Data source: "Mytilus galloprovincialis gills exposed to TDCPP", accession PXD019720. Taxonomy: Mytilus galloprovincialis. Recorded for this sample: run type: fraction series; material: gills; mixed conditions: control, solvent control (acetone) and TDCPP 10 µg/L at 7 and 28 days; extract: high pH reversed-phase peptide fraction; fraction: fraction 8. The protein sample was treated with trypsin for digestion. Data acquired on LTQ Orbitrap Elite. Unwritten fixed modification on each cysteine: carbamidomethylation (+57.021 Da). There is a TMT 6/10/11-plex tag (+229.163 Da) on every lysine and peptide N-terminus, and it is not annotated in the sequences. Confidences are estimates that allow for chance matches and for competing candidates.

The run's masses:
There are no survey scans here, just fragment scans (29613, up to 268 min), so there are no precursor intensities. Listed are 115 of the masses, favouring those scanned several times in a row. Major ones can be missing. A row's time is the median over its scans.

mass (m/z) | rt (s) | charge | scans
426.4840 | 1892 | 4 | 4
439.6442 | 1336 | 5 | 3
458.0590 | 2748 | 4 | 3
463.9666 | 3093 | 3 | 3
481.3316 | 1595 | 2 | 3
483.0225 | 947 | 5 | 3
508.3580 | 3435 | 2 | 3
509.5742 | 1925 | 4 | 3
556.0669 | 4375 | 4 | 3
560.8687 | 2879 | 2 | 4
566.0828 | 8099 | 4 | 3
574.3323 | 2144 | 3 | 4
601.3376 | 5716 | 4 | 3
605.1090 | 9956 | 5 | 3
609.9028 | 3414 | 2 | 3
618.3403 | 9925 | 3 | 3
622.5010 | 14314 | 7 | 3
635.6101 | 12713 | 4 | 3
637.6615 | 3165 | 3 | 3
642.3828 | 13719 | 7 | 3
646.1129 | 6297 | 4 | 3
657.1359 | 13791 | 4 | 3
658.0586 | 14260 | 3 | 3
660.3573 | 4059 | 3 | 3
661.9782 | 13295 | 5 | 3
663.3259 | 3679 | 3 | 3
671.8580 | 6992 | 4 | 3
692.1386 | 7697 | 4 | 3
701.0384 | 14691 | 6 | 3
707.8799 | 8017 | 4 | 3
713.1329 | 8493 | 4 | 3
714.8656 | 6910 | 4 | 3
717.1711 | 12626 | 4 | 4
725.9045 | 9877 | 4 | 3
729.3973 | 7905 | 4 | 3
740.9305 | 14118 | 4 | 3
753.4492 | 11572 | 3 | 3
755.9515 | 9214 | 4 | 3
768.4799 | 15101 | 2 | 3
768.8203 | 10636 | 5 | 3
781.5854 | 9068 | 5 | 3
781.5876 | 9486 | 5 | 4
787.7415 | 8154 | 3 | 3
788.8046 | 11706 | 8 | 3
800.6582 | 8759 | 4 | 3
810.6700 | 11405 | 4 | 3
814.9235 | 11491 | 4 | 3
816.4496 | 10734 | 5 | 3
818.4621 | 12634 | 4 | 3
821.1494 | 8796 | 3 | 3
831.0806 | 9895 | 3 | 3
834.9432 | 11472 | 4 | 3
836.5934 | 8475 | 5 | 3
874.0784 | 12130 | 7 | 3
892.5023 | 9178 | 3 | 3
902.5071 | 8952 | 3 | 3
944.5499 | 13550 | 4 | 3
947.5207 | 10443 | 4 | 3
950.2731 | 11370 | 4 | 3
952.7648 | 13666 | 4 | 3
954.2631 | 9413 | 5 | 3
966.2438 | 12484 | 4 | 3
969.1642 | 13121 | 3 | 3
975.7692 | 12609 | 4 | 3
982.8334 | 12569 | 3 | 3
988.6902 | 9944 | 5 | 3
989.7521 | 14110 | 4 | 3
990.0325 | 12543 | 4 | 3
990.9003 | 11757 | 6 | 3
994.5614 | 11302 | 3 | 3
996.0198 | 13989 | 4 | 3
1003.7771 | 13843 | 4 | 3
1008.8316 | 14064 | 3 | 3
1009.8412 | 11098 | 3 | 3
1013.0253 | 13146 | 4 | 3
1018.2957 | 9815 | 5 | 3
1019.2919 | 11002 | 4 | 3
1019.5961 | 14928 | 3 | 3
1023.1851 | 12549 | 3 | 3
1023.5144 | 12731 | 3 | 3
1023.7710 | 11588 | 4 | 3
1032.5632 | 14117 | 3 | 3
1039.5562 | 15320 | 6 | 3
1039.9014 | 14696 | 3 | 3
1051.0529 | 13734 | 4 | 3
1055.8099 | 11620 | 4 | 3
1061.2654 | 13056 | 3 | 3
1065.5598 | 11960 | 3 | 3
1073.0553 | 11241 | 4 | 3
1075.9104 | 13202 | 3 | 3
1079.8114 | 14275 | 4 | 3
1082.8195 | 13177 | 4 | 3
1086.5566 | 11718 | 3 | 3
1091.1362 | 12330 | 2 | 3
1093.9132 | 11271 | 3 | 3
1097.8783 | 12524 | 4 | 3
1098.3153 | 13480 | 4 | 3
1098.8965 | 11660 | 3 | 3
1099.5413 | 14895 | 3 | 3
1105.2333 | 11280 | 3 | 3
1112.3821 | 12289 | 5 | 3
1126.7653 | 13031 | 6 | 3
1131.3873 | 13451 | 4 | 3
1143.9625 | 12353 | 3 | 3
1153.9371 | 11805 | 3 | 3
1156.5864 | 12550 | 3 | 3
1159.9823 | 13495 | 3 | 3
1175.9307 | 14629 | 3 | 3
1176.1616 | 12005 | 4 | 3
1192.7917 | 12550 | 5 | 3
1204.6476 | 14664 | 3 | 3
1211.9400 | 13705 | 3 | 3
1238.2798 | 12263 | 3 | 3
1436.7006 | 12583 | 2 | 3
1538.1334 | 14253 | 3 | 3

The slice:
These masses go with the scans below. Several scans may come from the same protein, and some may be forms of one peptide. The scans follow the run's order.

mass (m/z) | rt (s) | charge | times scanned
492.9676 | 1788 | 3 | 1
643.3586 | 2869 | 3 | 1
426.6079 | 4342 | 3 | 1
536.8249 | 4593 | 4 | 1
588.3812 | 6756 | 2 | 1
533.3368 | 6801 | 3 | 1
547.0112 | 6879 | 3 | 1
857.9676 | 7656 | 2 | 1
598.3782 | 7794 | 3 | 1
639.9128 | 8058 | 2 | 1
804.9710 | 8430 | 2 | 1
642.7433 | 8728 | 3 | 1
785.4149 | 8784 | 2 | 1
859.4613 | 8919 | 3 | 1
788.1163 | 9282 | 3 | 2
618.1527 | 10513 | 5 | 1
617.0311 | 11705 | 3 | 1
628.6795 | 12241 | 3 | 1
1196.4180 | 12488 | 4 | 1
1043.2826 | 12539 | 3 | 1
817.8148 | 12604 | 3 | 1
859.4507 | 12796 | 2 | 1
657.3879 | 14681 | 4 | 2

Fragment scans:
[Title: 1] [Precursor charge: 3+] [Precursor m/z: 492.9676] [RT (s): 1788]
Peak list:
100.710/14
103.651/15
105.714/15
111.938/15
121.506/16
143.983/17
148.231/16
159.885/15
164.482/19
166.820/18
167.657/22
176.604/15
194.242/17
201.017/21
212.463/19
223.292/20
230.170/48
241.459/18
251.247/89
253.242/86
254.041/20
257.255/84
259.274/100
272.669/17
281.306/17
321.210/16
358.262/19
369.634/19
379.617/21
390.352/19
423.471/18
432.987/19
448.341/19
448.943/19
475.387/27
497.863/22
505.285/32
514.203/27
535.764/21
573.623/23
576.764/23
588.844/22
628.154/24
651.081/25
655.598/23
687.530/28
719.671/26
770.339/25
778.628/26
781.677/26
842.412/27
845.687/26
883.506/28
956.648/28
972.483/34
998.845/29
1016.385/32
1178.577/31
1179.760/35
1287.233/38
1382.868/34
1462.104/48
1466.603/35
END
Marked peaks: nothing assigned
Candidate sequences: no peptide assigned

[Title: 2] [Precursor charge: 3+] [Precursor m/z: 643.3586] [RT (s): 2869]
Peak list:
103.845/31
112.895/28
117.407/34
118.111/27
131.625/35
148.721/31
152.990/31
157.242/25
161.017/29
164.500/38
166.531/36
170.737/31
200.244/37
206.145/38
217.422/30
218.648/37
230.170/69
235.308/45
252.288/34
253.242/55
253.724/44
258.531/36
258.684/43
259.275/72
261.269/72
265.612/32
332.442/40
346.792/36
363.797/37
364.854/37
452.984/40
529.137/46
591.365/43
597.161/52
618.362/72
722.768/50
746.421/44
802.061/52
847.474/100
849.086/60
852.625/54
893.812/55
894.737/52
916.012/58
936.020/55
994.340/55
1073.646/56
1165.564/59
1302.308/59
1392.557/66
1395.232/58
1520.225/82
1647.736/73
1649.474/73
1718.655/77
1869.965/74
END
Marked peaks: intact tag 230.170, y3 591.365, b4 618.362, b5 746.421, b6 847.474
Candidate sequences:
* LSTSQTPHQQTNK (prob. 0.90)
Source protein: carnitine O-palmitoyltransferase (MGAL_10B002135, A0A8B6HC72)

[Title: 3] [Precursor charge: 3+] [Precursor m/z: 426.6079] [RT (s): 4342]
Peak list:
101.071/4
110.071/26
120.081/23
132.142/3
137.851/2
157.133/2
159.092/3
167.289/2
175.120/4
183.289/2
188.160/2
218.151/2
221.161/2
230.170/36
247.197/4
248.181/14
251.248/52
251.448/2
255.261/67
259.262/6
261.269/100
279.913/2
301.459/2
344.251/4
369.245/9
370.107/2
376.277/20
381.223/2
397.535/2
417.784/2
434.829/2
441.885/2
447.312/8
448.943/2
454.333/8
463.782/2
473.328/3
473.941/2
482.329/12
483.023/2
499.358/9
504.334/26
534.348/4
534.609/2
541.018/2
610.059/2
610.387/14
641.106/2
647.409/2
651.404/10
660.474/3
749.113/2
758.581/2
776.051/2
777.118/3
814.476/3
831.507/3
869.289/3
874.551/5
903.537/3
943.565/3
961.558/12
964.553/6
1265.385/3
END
Marked peaks: Q immonium 101.071, F immonium 120.081, intact tag 230.170, y1 376.277, y2 447.312, b2-NH3 482.329, b2 499.358, y3 504.334, b3-NH3 610.387, y4 651.404, b5-NH3 814.476, b5 831.507
Candidate sequences:
* RIQFGAK (prob. 0.98)
Source protein: Amine oxidase domain-containing protein (MGAL_10B084711, A0A8B6G0C0)

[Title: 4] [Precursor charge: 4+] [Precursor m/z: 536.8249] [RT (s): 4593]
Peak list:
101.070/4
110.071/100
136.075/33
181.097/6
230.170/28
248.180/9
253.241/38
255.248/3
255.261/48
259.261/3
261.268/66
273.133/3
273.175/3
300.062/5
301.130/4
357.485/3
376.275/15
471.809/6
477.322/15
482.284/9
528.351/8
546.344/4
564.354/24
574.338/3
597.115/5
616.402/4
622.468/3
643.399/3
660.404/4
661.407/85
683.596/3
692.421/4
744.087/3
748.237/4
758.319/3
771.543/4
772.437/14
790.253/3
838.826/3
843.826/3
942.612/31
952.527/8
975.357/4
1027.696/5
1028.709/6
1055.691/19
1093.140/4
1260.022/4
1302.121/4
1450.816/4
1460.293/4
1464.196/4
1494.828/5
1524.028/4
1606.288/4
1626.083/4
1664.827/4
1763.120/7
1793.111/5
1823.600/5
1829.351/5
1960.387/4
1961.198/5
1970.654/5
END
Marked peaks: Q immonium 101.070, H immonium 110.071, Y immonium 136.075, intact tag 230.170, int HY-CO 273.133, int HY 301.130, y1 376.275, b5^2 471.809, y2 477.322, b6^2 528.351, y3-H2O 546.344, y3 564.354, y4-H2O 643.399, y4 661.407, b3 771.543, y5-NH3 772.437, b5 942.612, y6 952.527, a6 1027.696, b6 1055.691
Candidate sequences:
* KAIGNIHYQPSTK (prob. 0.99)
Source protein: Amine oxidase domain-containing protein (MGAL_10B084711, A0A8B6G0C0)

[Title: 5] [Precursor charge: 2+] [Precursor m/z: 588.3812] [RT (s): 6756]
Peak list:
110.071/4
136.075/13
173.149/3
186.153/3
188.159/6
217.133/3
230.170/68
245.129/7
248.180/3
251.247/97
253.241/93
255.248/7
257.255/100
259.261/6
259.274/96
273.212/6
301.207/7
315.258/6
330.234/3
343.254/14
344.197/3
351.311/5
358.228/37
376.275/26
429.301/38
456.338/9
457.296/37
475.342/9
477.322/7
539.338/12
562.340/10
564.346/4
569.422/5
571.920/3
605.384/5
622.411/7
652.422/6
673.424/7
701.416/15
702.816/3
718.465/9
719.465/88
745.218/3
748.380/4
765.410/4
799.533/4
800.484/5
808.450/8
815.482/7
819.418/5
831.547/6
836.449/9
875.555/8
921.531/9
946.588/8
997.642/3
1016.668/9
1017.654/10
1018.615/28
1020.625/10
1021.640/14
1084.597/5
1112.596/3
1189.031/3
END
Marked peaks: intact tag 230.170, a1 273.212, b1 301.207, a2 330.234, int VPF 344.197, b2 358.228, y1 376.275, a3 429.301, b3 457.296, y2 475.342, y3-NH3 605.384, y3 622.411, a5 673.424, b5 701.416, y4 719.465, b6 800.484, y6 875.555
Candidate sequences:
* AGVPFVK (prob. 0.98)
Source protein: fructose-bisphosphate aldolase (G5D8W3)
Likely interfering peptide: RESYAIYIYK, charge 3, m/z 588.67; its peaks: y2 539.338, y3 652.422, b4 765.410, y4 815.482, b5 836.449, b7 1112.596

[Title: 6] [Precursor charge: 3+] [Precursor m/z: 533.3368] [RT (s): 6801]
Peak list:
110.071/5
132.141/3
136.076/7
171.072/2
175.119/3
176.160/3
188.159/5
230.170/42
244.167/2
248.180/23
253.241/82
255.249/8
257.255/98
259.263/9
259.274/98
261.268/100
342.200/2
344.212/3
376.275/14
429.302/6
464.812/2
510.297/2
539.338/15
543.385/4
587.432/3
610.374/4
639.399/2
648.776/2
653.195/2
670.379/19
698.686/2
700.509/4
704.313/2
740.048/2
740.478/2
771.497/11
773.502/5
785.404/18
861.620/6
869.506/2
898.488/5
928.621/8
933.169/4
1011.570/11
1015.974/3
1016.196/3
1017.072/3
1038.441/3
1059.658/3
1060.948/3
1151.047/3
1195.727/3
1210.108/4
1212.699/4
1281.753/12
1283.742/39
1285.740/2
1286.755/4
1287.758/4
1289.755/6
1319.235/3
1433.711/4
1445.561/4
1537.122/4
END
Marked peaks: Y immonium 136.076, intact tag 230.170, y1 376.275, b4^2 464.812, y2 539.338, b1 587.432, y3 670.379, b2 700.509, y4 785.404, y5 898.488, b4 928.621, y6 1011.570, b5 1059.658
Candidate sequences:
* KLIDMYK (prob. 0.90)
Source protein: Transaldolase (MGAL_10B014335, A0A8B6FQW6)

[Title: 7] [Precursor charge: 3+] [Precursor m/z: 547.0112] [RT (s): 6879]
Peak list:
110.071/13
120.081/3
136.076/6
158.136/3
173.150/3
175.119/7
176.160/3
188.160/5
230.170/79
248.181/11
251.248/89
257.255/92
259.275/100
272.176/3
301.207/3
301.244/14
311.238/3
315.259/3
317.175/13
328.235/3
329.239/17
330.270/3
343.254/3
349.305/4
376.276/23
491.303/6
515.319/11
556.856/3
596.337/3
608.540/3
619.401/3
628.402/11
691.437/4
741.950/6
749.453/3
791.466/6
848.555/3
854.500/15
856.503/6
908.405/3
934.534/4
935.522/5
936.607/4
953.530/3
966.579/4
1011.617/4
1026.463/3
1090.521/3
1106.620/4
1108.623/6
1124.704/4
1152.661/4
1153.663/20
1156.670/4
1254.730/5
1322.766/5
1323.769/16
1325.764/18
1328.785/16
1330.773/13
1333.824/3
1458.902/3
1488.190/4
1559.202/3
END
Marked peaks: Y immonium 136.076, intact tag 230.170, a1 301.244, b1 329.239, y1 376.276, y2 491.303, b2 515.319, b3 628.402, b4 791.466, y3 848.555, y4 1011.617, y5 1124.704
Candidate sequences:
* VWLYKDK (prob. 0.90)
Source protein: Uncharacterized protein (MGAL_10B081352, A0A8B6CR89)

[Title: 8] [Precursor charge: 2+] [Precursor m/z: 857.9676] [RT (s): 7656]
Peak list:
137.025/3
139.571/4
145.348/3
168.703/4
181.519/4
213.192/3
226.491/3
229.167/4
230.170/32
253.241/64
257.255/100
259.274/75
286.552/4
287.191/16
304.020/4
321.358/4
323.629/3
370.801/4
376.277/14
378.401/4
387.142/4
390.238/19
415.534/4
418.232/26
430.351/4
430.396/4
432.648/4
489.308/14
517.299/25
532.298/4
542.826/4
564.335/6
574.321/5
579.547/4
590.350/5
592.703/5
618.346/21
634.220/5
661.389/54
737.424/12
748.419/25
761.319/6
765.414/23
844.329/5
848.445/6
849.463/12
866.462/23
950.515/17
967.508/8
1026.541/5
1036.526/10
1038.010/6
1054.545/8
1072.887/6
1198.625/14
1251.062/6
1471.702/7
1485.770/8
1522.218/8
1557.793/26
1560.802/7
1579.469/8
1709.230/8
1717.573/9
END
Marked peaks: intact tag 230.170, b1 287.191, y1 376.277, a2 390.238, b2 418.232, a3 489.308, b3 517.299, y3 564.335, a4 590.350, b4 618.346, y4 661.389, a5 737.424, y5 748.419, b5 765.414, b6-H2O 848.445, y6 849.463, b6 866.462, y7 950.515, b7 967.508, a8 1026.541, b8-H2O 1036.526, b8 1054.545, y9 1198.625
Candidate sequences:
* GMVTFTTSPGMK (prob. 0.99)
Source protein: Uncharacterized protein (MGAL_10B032120, A0A8B6CYA5)

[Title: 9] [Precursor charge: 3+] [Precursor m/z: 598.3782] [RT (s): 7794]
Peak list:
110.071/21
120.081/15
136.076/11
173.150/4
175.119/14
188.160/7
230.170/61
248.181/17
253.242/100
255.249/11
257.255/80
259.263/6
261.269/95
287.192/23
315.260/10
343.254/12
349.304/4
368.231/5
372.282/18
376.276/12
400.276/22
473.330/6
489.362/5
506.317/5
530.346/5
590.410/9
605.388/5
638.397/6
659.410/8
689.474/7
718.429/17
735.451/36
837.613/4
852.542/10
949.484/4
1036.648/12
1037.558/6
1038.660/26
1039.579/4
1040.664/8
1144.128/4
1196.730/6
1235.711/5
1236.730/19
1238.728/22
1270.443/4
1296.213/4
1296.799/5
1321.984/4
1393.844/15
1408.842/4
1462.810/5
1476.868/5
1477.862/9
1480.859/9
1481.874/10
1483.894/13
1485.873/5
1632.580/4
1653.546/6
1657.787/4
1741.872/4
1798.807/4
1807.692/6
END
Marked peaks: F immonium 120.081, y1 175.119, intact tag 230.170, b1 287.192, y7^2 368.231, a2 372.282, b2 400.276, y6 638.397, int PFGK 659.410, y7-NH3 718.429, y7 735.451, b6-H2O 1040.664, y10 1296.799, y11 1393.844
Candidate sequences:
* GIPFGKPPVGPLR (prob. 0.99)
Source protein: Carboxylic ester hydrolase (MGAL_10B015384, A0A8B6H1Q2)

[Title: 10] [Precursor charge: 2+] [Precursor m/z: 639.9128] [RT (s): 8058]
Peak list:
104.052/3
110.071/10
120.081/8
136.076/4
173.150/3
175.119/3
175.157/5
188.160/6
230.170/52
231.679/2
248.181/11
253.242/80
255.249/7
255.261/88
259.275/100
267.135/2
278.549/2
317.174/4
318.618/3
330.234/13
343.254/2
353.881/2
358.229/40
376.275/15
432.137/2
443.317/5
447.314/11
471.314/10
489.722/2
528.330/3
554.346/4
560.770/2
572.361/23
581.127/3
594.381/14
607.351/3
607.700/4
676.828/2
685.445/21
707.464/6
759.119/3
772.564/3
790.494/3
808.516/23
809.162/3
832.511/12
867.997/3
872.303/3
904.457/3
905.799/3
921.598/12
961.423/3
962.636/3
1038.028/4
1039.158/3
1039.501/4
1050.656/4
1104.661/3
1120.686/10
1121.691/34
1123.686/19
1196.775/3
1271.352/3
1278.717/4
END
Marked peaks: F immonium 120.081, intact tag 230.170, a1 330.234, b1 358.229, y1 376.275, a2 443.317, y2 447.314, b2 471.314, b3-H2O 554.346, b3 572.361, y3 594.381, b4 685.445, y4 707.464, y5 808.516, b5 832.511, y6 921.598
Candidate sequences:
* QITLFAK (prob. 0.99)
Source protein: Uncharacterized protein (MGAL_10B007022, A0A8B6D8U0)

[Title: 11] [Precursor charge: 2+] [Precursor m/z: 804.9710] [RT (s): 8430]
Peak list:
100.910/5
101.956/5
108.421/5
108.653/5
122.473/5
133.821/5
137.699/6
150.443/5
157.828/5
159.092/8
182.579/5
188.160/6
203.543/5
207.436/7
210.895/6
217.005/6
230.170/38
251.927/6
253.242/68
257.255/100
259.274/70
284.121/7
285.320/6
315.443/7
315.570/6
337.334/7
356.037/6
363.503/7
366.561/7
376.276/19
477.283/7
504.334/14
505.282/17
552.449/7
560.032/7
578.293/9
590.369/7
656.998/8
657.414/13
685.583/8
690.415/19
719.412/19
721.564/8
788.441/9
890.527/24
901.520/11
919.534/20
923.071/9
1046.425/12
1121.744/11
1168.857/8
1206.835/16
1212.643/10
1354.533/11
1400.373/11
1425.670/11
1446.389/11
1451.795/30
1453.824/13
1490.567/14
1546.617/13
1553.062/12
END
Marked peaks: W immonium 159.092, intact tag 230.170, y1 376.276, a3 477.283, y2 504.334, b3 505.282, y3 690.415, b5 719.412, b6-H2O 788.441, y5 890.527, b7-H2O 901.520, b7 919.534
Candidate sequences:
* TSSLTSIWQK (prob. 0.75)
Source protein: Uncharacterized protein (MGAL_10B032120, A0A8B6CYA5), if the peptide is right

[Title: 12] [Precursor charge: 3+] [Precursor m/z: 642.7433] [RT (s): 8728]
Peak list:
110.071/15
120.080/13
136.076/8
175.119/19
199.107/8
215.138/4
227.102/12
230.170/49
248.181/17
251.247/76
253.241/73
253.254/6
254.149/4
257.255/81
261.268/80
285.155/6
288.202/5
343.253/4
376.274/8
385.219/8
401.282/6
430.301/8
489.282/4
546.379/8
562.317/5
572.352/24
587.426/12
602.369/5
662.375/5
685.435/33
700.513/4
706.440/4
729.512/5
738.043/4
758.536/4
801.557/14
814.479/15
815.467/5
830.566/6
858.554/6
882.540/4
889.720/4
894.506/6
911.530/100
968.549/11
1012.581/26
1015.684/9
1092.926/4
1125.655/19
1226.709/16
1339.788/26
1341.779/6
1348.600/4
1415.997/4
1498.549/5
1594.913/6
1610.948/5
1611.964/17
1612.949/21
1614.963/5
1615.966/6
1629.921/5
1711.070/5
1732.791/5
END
Marked peaks: y1 175.119, intact tag 230.170, int GLN 285.155, y2 288.202, y3-NH3 385.219, b3^2 401.282, y5 572.352, b1 587.426, y6 685.435, b2 700.513, b9^2 706.440, b3 801.557, y7 814.479, y8-NH3 894.506, y8 911.530, y9 1012.581, b5 1015.684, y10 1125.655, y11 1226.709, y12 1339.788
Candidate sequences:
* KITLTPEIGLNLR (prob. 0.99)
Source protein: Major vault protein (MGAL_10B015705, A0A8B6H5L2)

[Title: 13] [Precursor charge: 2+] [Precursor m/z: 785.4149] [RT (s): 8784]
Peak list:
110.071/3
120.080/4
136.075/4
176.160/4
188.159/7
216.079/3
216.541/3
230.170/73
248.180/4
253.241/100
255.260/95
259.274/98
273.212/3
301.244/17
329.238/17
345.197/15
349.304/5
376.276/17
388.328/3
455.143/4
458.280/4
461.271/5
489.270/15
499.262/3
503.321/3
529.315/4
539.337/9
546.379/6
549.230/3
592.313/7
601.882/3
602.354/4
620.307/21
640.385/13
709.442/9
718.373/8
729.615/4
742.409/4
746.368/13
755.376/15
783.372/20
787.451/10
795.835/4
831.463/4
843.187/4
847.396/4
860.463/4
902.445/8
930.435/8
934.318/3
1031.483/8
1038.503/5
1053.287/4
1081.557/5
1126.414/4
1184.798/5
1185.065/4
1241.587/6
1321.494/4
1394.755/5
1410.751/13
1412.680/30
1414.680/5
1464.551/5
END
Marked peaks: F immonium 120.080, Y immonium 136.075, intact tag 230.170, a1 301.244, b1 329.238, y1 376.276, int CMY 455.143, a2 461.271, b2 489.270, y2 539.337, a3 592.313, b3 620.307, y3 640.385, a4 755.376, b4 783.372, y4 787.451, a5 902.445, b5 930.435, b6 1031.483, y6 1081.557, y7 1241.587
Candidate sequences:
* VCMYFTYK (prob. 0.99)
Source protein: Elongin-C (MGAL_10B049730, A0A8B6HJS6)

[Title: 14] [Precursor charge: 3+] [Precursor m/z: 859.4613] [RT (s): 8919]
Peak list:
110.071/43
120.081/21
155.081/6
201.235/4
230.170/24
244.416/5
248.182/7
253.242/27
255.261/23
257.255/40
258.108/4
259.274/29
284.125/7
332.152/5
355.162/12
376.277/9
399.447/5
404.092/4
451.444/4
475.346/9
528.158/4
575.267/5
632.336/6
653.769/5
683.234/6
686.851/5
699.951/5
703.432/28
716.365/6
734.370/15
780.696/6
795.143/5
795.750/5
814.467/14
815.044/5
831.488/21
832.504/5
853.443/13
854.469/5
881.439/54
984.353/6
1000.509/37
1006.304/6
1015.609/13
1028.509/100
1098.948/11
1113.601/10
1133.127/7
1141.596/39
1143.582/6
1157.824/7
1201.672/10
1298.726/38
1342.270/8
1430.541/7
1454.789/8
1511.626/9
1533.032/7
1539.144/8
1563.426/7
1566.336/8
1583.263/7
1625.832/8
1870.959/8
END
Marked peaks: H immonium 110.071, F immonium 120.081, int PG 155.081, intact tag 230.170, int GEA 258.108, int PGE 284.125, int PGEA 355.162, y1 376.277, y2 475.346, y5 703.432, b5-H2O 716.365, b5 734.370, y6-NH3 814.467, y6 831.488, a6 853.443, b6 881.439, a7 1000.509, y8 1015.609, b7 1028.509, a8 1113.601, b8 1141.596, y10 1201.672, y11 1298.726
Candidate sequences:
* IGCSSFFLHPGEALQGGNVK (prob. 0.99)
Source protein: Major vault protein (MGAL_10B015705, A0A8B6H5L2)

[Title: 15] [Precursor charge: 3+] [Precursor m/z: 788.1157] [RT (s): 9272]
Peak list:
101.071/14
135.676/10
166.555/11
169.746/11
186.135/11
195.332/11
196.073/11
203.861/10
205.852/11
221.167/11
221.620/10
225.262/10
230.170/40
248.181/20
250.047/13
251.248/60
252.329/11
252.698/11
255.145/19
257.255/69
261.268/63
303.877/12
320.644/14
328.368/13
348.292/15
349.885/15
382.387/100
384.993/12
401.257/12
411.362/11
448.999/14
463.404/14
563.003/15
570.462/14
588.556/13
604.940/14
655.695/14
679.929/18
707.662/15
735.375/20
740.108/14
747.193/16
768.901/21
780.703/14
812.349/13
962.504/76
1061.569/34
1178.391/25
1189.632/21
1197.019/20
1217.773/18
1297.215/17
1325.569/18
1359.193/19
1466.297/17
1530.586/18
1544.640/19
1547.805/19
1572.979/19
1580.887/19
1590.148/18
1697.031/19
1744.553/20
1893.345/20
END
Marked peaks: Q immonium 101.071, intact tag 230.170, y2-NH3 255.145, y6 735.375, y8 962.504, y9 1061.569, y10 1189.632, y13 1547.805
Candidate sequences:
* LKDVMQQVQVYATQPR (prob. 0.90)
Source protein: U4/U6 small nuclear ribonucleoprotein Prp31 (MGAL_10B081863, A0A8B6HMH7)

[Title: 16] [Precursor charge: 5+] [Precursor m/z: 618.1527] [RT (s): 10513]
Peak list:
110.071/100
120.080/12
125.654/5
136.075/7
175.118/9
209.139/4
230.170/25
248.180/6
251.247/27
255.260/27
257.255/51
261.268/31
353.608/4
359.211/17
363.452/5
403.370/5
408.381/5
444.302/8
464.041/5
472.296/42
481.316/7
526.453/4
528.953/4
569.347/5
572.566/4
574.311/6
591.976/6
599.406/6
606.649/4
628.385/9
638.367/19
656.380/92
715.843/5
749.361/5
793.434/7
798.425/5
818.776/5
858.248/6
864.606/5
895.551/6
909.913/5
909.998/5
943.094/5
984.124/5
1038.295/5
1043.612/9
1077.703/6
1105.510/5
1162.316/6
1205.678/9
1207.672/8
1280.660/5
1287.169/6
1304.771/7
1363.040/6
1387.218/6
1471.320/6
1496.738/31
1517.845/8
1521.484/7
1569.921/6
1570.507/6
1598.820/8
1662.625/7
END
Marked peaks: H immonium 110.071, F immonium 120.080, Y immonium 136.075, y1 175.118, intact tag 230.170, b1 359.211, a2 444.302, b2 472.296, b3 569.347, int LQK 599.406, a4 628.385, b4-H2O 638.367, b4 656.380, b5 793.434, y10^2 798.425, y5 895.551, y7 1205.678, y9 1496.738
Candidate sequences:
* EIPSHVLQKVCMYFTYKVR as its M+1 isotope (prob. 0.99)
Source protein: Elongin-C (MGAL_10B049730, A0A8B6HJS6)

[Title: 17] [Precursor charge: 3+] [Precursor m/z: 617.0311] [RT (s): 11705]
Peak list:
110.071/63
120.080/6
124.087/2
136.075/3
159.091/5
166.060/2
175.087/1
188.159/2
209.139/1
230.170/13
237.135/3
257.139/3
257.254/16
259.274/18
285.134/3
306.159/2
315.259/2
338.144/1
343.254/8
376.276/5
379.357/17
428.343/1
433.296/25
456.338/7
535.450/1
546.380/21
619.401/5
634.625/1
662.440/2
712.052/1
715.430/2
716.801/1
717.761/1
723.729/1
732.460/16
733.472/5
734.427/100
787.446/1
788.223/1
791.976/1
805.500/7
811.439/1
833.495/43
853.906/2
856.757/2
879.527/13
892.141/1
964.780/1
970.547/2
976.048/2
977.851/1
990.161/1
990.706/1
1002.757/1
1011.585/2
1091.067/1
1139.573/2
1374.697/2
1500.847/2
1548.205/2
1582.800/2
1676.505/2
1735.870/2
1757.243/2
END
Marked peaks: H immonium 110.071, F immonium 120.080, Y immonium 136.075, W immonium 159.091, int VH-CO 209.139, intact tag 230.170, int VH 237.135, int HF-CO 257.139, int HF 285.134, a1 315.259, b1 343.254, y1 376.276, a2 428.343, y2 433.296, b2 456.338, y3 546.380, b3 619.401, y4-NH3 715.430, y4 732.460, b4 734.427, a5 805.500, b5 833.495, y5 879.527, b6 970.547
Candidate sequences:
* LLYDVHFWIGK (prob. 0.99)
Source protein: Actin-modulator (MGAL_10B092197A, A0A8B6E885)

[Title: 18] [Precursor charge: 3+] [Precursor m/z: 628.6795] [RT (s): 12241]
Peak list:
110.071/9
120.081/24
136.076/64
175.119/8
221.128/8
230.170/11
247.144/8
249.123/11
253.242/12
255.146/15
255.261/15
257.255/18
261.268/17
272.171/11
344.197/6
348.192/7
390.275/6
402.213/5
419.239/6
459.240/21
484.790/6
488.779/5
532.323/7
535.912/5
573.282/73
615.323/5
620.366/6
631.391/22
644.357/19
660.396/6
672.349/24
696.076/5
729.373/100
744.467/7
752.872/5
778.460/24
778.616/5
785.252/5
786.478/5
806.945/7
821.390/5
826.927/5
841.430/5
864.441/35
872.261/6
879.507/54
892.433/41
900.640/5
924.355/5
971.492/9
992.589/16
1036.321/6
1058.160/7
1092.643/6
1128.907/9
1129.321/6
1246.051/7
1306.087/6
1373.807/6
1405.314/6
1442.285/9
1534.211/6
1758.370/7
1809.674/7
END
Marked peaks: F immonium 120.081, Y immonium 136.076, y1 175.119, int TF-CO 221.128, intact tag 230.170, int FV 247.144, int TF 249.123, y2-NH3 255.146, y2 272.171, int TFV 348.192, y3-NH3 402.213, y3 419.239, b3 459.240, y4 532.323, b4 573.282, y5 631.391, a5 644.357, b5 672.349, b6 729.373, y6 778.460, a7 864.441, y7 879.507, b7 892.433, y8 992.589
Candidate sequences:
* GGDNVGYITFVLFPR (prob. 0.99)
Source protein: Arp2/3 complex 34 kDa subunit (MGAL_10B049048, A0A8B6CTE1)

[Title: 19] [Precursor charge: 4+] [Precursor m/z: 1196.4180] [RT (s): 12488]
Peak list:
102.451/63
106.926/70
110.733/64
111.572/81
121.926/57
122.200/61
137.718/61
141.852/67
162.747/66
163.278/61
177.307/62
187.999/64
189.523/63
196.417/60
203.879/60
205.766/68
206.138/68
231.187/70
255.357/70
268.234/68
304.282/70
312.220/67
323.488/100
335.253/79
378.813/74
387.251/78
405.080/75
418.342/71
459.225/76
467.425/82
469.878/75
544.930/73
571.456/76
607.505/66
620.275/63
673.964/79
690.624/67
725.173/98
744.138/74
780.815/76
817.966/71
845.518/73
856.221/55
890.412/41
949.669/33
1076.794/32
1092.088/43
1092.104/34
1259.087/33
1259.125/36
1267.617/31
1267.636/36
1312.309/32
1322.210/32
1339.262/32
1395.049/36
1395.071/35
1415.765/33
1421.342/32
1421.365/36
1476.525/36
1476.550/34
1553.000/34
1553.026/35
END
Marked peaks: nothing assigned
Candidate sequences: no peptide assigned

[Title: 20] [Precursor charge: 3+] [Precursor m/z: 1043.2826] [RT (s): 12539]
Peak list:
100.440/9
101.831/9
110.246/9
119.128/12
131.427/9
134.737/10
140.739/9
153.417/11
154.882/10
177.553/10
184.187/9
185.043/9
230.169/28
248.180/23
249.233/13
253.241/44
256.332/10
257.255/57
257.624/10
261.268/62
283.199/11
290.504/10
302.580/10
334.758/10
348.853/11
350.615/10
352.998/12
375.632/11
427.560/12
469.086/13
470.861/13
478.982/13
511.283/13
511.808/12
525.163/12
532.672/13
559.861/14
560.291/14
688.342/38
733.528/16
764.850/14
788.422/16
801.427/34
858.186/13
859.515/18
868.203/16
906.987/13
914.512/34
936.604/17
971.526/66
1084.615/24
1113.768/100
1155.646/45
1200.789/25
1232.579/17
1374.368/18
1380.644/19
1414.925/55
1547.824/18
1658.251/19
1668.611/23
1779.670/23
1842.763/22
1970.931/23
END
Marked peaks: intact tag 230.169, b3 560.291, b4 688.342, y2 733.528, b5 801.427, b6 914.512, b7 971.526, b8 1084.615, y6 1113.768, b9 1155.646, y7 1200.789, y9 1414.925
Candidate sequences:
* NTDQILGLAGCDLLTISPGLLKK (prob. 0.99)
Source protein: Transaldolase (MGAL_10B014335, A0A8B6FQW6)

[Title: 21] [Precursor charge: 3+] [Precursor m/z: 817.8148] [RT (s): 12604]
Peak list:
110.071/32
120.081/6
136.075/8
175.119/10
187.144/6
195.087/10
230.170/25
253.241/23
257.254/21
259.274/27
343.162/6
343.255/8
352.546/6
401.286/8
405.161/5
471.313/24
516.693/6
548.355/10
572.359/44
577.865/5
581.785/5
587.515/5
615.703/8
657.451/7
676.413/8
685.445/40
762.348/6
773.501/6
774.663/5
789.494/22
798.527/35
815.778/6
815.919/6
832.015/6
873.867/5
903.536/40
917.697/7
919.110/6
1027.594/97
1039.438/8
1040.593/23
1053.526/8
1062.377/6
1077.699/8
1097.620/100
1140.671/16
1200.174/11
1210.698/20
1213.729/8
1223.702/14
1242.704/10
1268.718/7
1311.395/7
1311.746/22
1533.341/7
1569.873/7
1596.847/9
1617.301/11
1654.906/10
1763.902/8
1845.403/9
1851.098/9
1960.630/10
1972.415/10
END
Marked peaks: H immonium 110.071, F immonium 120.081, y1 175.119, int GH 195.087, intact tag 230.170, int LGGD 343.162, b1 343.255, y3 401.286, b2 471.313, y4 548.355, b3 572.359, a4 657.451, y5 676.413, b4 685.445, y6 789.494, b5 798.527, y7 903.536, b8 1027.594, y8 1040.593, y9 1097.620, b9 1140.671, y10 1210.698, b10-H2O 1223.702, y11 1311.746
Candidate sequences:
* LQTILGGDLTIGHNLQFLIR (prob. 0.99)
Source protein: 26S proteasome regulatory subunit N2 (MGAL_10B036886, A0A8B6FQD5)

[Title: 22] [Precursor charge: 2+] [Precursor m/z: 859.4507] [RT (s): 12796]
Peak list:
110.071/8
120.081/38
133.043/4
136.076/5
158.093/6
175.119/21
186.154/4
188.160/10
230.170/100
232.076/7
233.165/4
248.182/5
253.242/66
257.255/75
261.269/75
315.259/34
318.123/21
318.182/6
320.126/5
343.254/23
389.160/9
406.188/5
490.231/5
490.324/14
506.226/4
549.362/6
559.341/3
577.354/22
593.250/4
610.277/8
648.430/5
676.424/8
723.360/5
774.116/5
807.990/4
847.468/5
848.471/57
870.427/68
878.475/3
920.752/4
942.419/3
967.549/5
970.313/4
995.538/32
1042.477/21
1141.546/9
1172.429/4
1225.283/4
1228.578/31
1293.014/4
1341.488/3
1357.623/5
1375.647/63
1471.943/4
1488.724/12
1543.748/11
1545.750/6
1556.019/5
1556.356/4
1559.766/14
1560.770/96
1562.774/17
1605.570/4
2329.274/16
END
Marked peaks: F immonium 120.081, C(cam) immonium 133.043, y1-NH3 158.093, y1 175.119, intact tag 230.170, int AC 232.076, a1 315.259, y2-NH3 318.123, int FIG 318.182, int GDF 320.126, b1 343.254, y3-NH3 389.160, y3 406.188, b2 490.324, a3 549.362, b3-H2O 559.341, b3 577.354, y5-NH3 593.250, y5 610.277, a4 648.430, b4 676.424, y6 723.360, b6 848.471, y7 870.427, a7 967.549, b7 995.538, y9 1042.477, y10 1141.546, y11 1228.578, y12-H2O 1357.623, y12 1375.647
Candidate sequences:
* IFSVGDFIGFACR (prob. 0.99)
Source protein: Major vault protein (MGAL_10B015705, A0A8B6H5L2)

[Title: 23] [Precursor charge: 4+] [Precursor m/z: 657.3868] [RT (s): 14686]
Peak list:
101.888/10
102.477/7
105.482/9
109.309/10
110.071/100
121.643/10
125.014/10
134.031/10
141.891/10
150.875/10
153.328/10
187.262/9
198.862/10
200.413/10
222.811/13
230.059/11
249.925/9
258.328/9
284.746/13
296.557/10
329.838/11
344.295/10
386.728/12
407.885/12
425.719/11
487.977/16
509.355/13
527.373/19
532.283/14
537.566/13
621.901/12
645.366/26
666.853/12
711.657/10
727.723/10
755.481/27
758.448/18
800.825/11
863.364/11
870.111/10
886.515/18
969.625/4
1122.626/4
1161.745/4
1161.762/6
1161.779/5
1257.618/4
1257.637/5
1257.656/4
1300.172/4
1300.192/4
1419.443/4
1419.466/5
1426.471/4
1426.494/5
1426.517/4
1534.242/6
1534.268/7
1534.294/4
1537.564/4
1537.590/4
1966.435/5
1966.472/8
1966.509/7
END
Marked peaks: H immonium 110.071, b3-H2O 509.355, b3 527.373, y5 532.283, y6 645.366, b5 755.481, y7 758.448, y8 886.515, b7 969.625, y10 1122.626
Candidate sequences:
* ALILDTIHAIDVVHQLLQAGTR (prob. 0.90)
Source protein: Cytoplasmic dynein 2 heavy chain 1 (MGAL_10B034164, A0A8B6GUP3)

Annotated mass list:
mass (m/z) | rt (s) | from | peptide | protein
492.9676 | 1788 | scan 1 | unknown | -
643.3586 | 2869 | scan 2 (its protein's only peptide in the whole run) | LSTSQTPHQQTNK | carnitine O-palmitoyltransferase (A0A8B6HC72) (rests on one peptide)
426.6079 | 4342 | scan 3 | RIQFGAK | Amine oxidase domain-containing protein (A0A8B6G0C0)
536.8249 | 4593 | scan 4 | KAIGNIHYQPSTK | Amine oxidase domain-containing protein (A0A8B6G0C0)
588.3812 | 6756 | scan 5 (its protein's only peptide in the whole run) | AGVPFVK | fructose-bisphosphate aldolase (G5D8W3) (rests on one peptide)
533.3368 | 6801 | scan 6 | KLIDMYK | Transaldolase (A0A8B6FQW6)
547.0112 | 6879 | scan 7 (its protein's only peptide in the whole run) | VWLYKDK | Uncharacterized protein (A0A8B6CR89) (rests on one peptide)
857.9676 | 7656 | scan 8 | GMVTFTTSPGMK | Uncharacterized protein (A0A8B6CYA5)
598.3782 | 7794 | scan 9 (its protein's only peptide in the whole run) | GIPFGKPPVGPLR | Carboxylic ester hydrolase (A0A8B6H1Q2) (rests on one peptide)
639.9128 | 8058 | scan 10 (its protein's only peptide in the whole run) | QITLFAK | Uncharacterized protein (A0A8B6D8U0) (rests on one peptide)
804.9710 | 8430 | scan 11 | TSSLTSIWQK (uncertain) | Uncharacterized protein (A0A8B6CYA5), if the peptide is right
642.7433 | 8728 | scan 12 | KITLTPEIGLNLR | Major vault protein (A0A8B6H5L2)
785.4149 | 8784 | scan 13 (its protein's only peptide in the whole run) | VCMYFTYK | Elongin-C (A0A8B6HJS6) (rests on one peptide)
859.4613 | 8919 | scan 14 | IGCSSFFLHPGEALQGGNVK | Major vault protein (A0A8B6H5L2)
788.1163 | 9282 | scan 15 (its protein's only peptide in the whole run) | LKDVMQQVQVYATQPR | U4/U6 small nuclear ribonucleoprotein Prp31 (A0A8B6HMH7) (rests on one peptide)
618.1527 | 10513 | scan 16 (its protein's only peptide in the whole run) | EIPSHVLQKVCMYFTYKVR as its M+1 isotope | Elongin-C (A0A8B6HJS6) (rests on one peptide)
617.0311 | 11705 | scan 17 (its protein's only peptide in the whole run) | LLYDVHFWIGK | Actin-modulator (A0A8B6E885) (rests on one peptide)
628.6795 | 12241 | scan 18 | GGDNVGYITFVLFPR | Arp2/3 complex 34 kDa subunit (A0A8B6CTE1)
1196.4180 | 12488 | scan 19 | unknown | -
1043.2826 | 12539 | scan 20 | NTDQILGLAGCDLLTISPGLLKK | Transaldolase (A0A8B6FQW6)
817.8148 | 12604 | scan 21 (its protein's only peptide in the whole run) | LQTILGGDLTIGHNLQFLIR | 26S proteasome regulatory subunit N2 (A0A8B6FQD5) (rests on one peptide)
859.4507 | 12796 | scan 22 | IFSVGDFIGFACR | Major vault protein (A0A8B6H5L2)
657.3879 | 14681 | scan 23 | ALILDTIHAIDVVHQLLQAGTR | Cytoplasmic dynein 2 heavy chain 1 (A0A8B6GUP3)

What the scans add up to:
- Scans 3 and 4: 2 peptides of Amine oxidase domain-containing protein (MGAL_10B084711, A0A8B6G0C0). These scans cover residues 352-358 and 412-424 of its 583 residues.
- Scans 6 and 20: 2 peptides of Transaldolase (MGAL_10B014335, A0A8B6FQW6). These scans cover residues 123-129 and 239-261 of its 330 residues.
- Scans 12, 14 and 22: 3 peptides of Major vault protein (MGAL_10B015705, A0A8B6H5L2). These scans cover residues 53-65, 138-157 and 400-412 of its 684 residues.
- Scans 13 and 16: 2 peptides of Elongin-C (MGAL_10B049730, A0A8B6HJS6). These scans cover residues 70-88 of its 118 residues.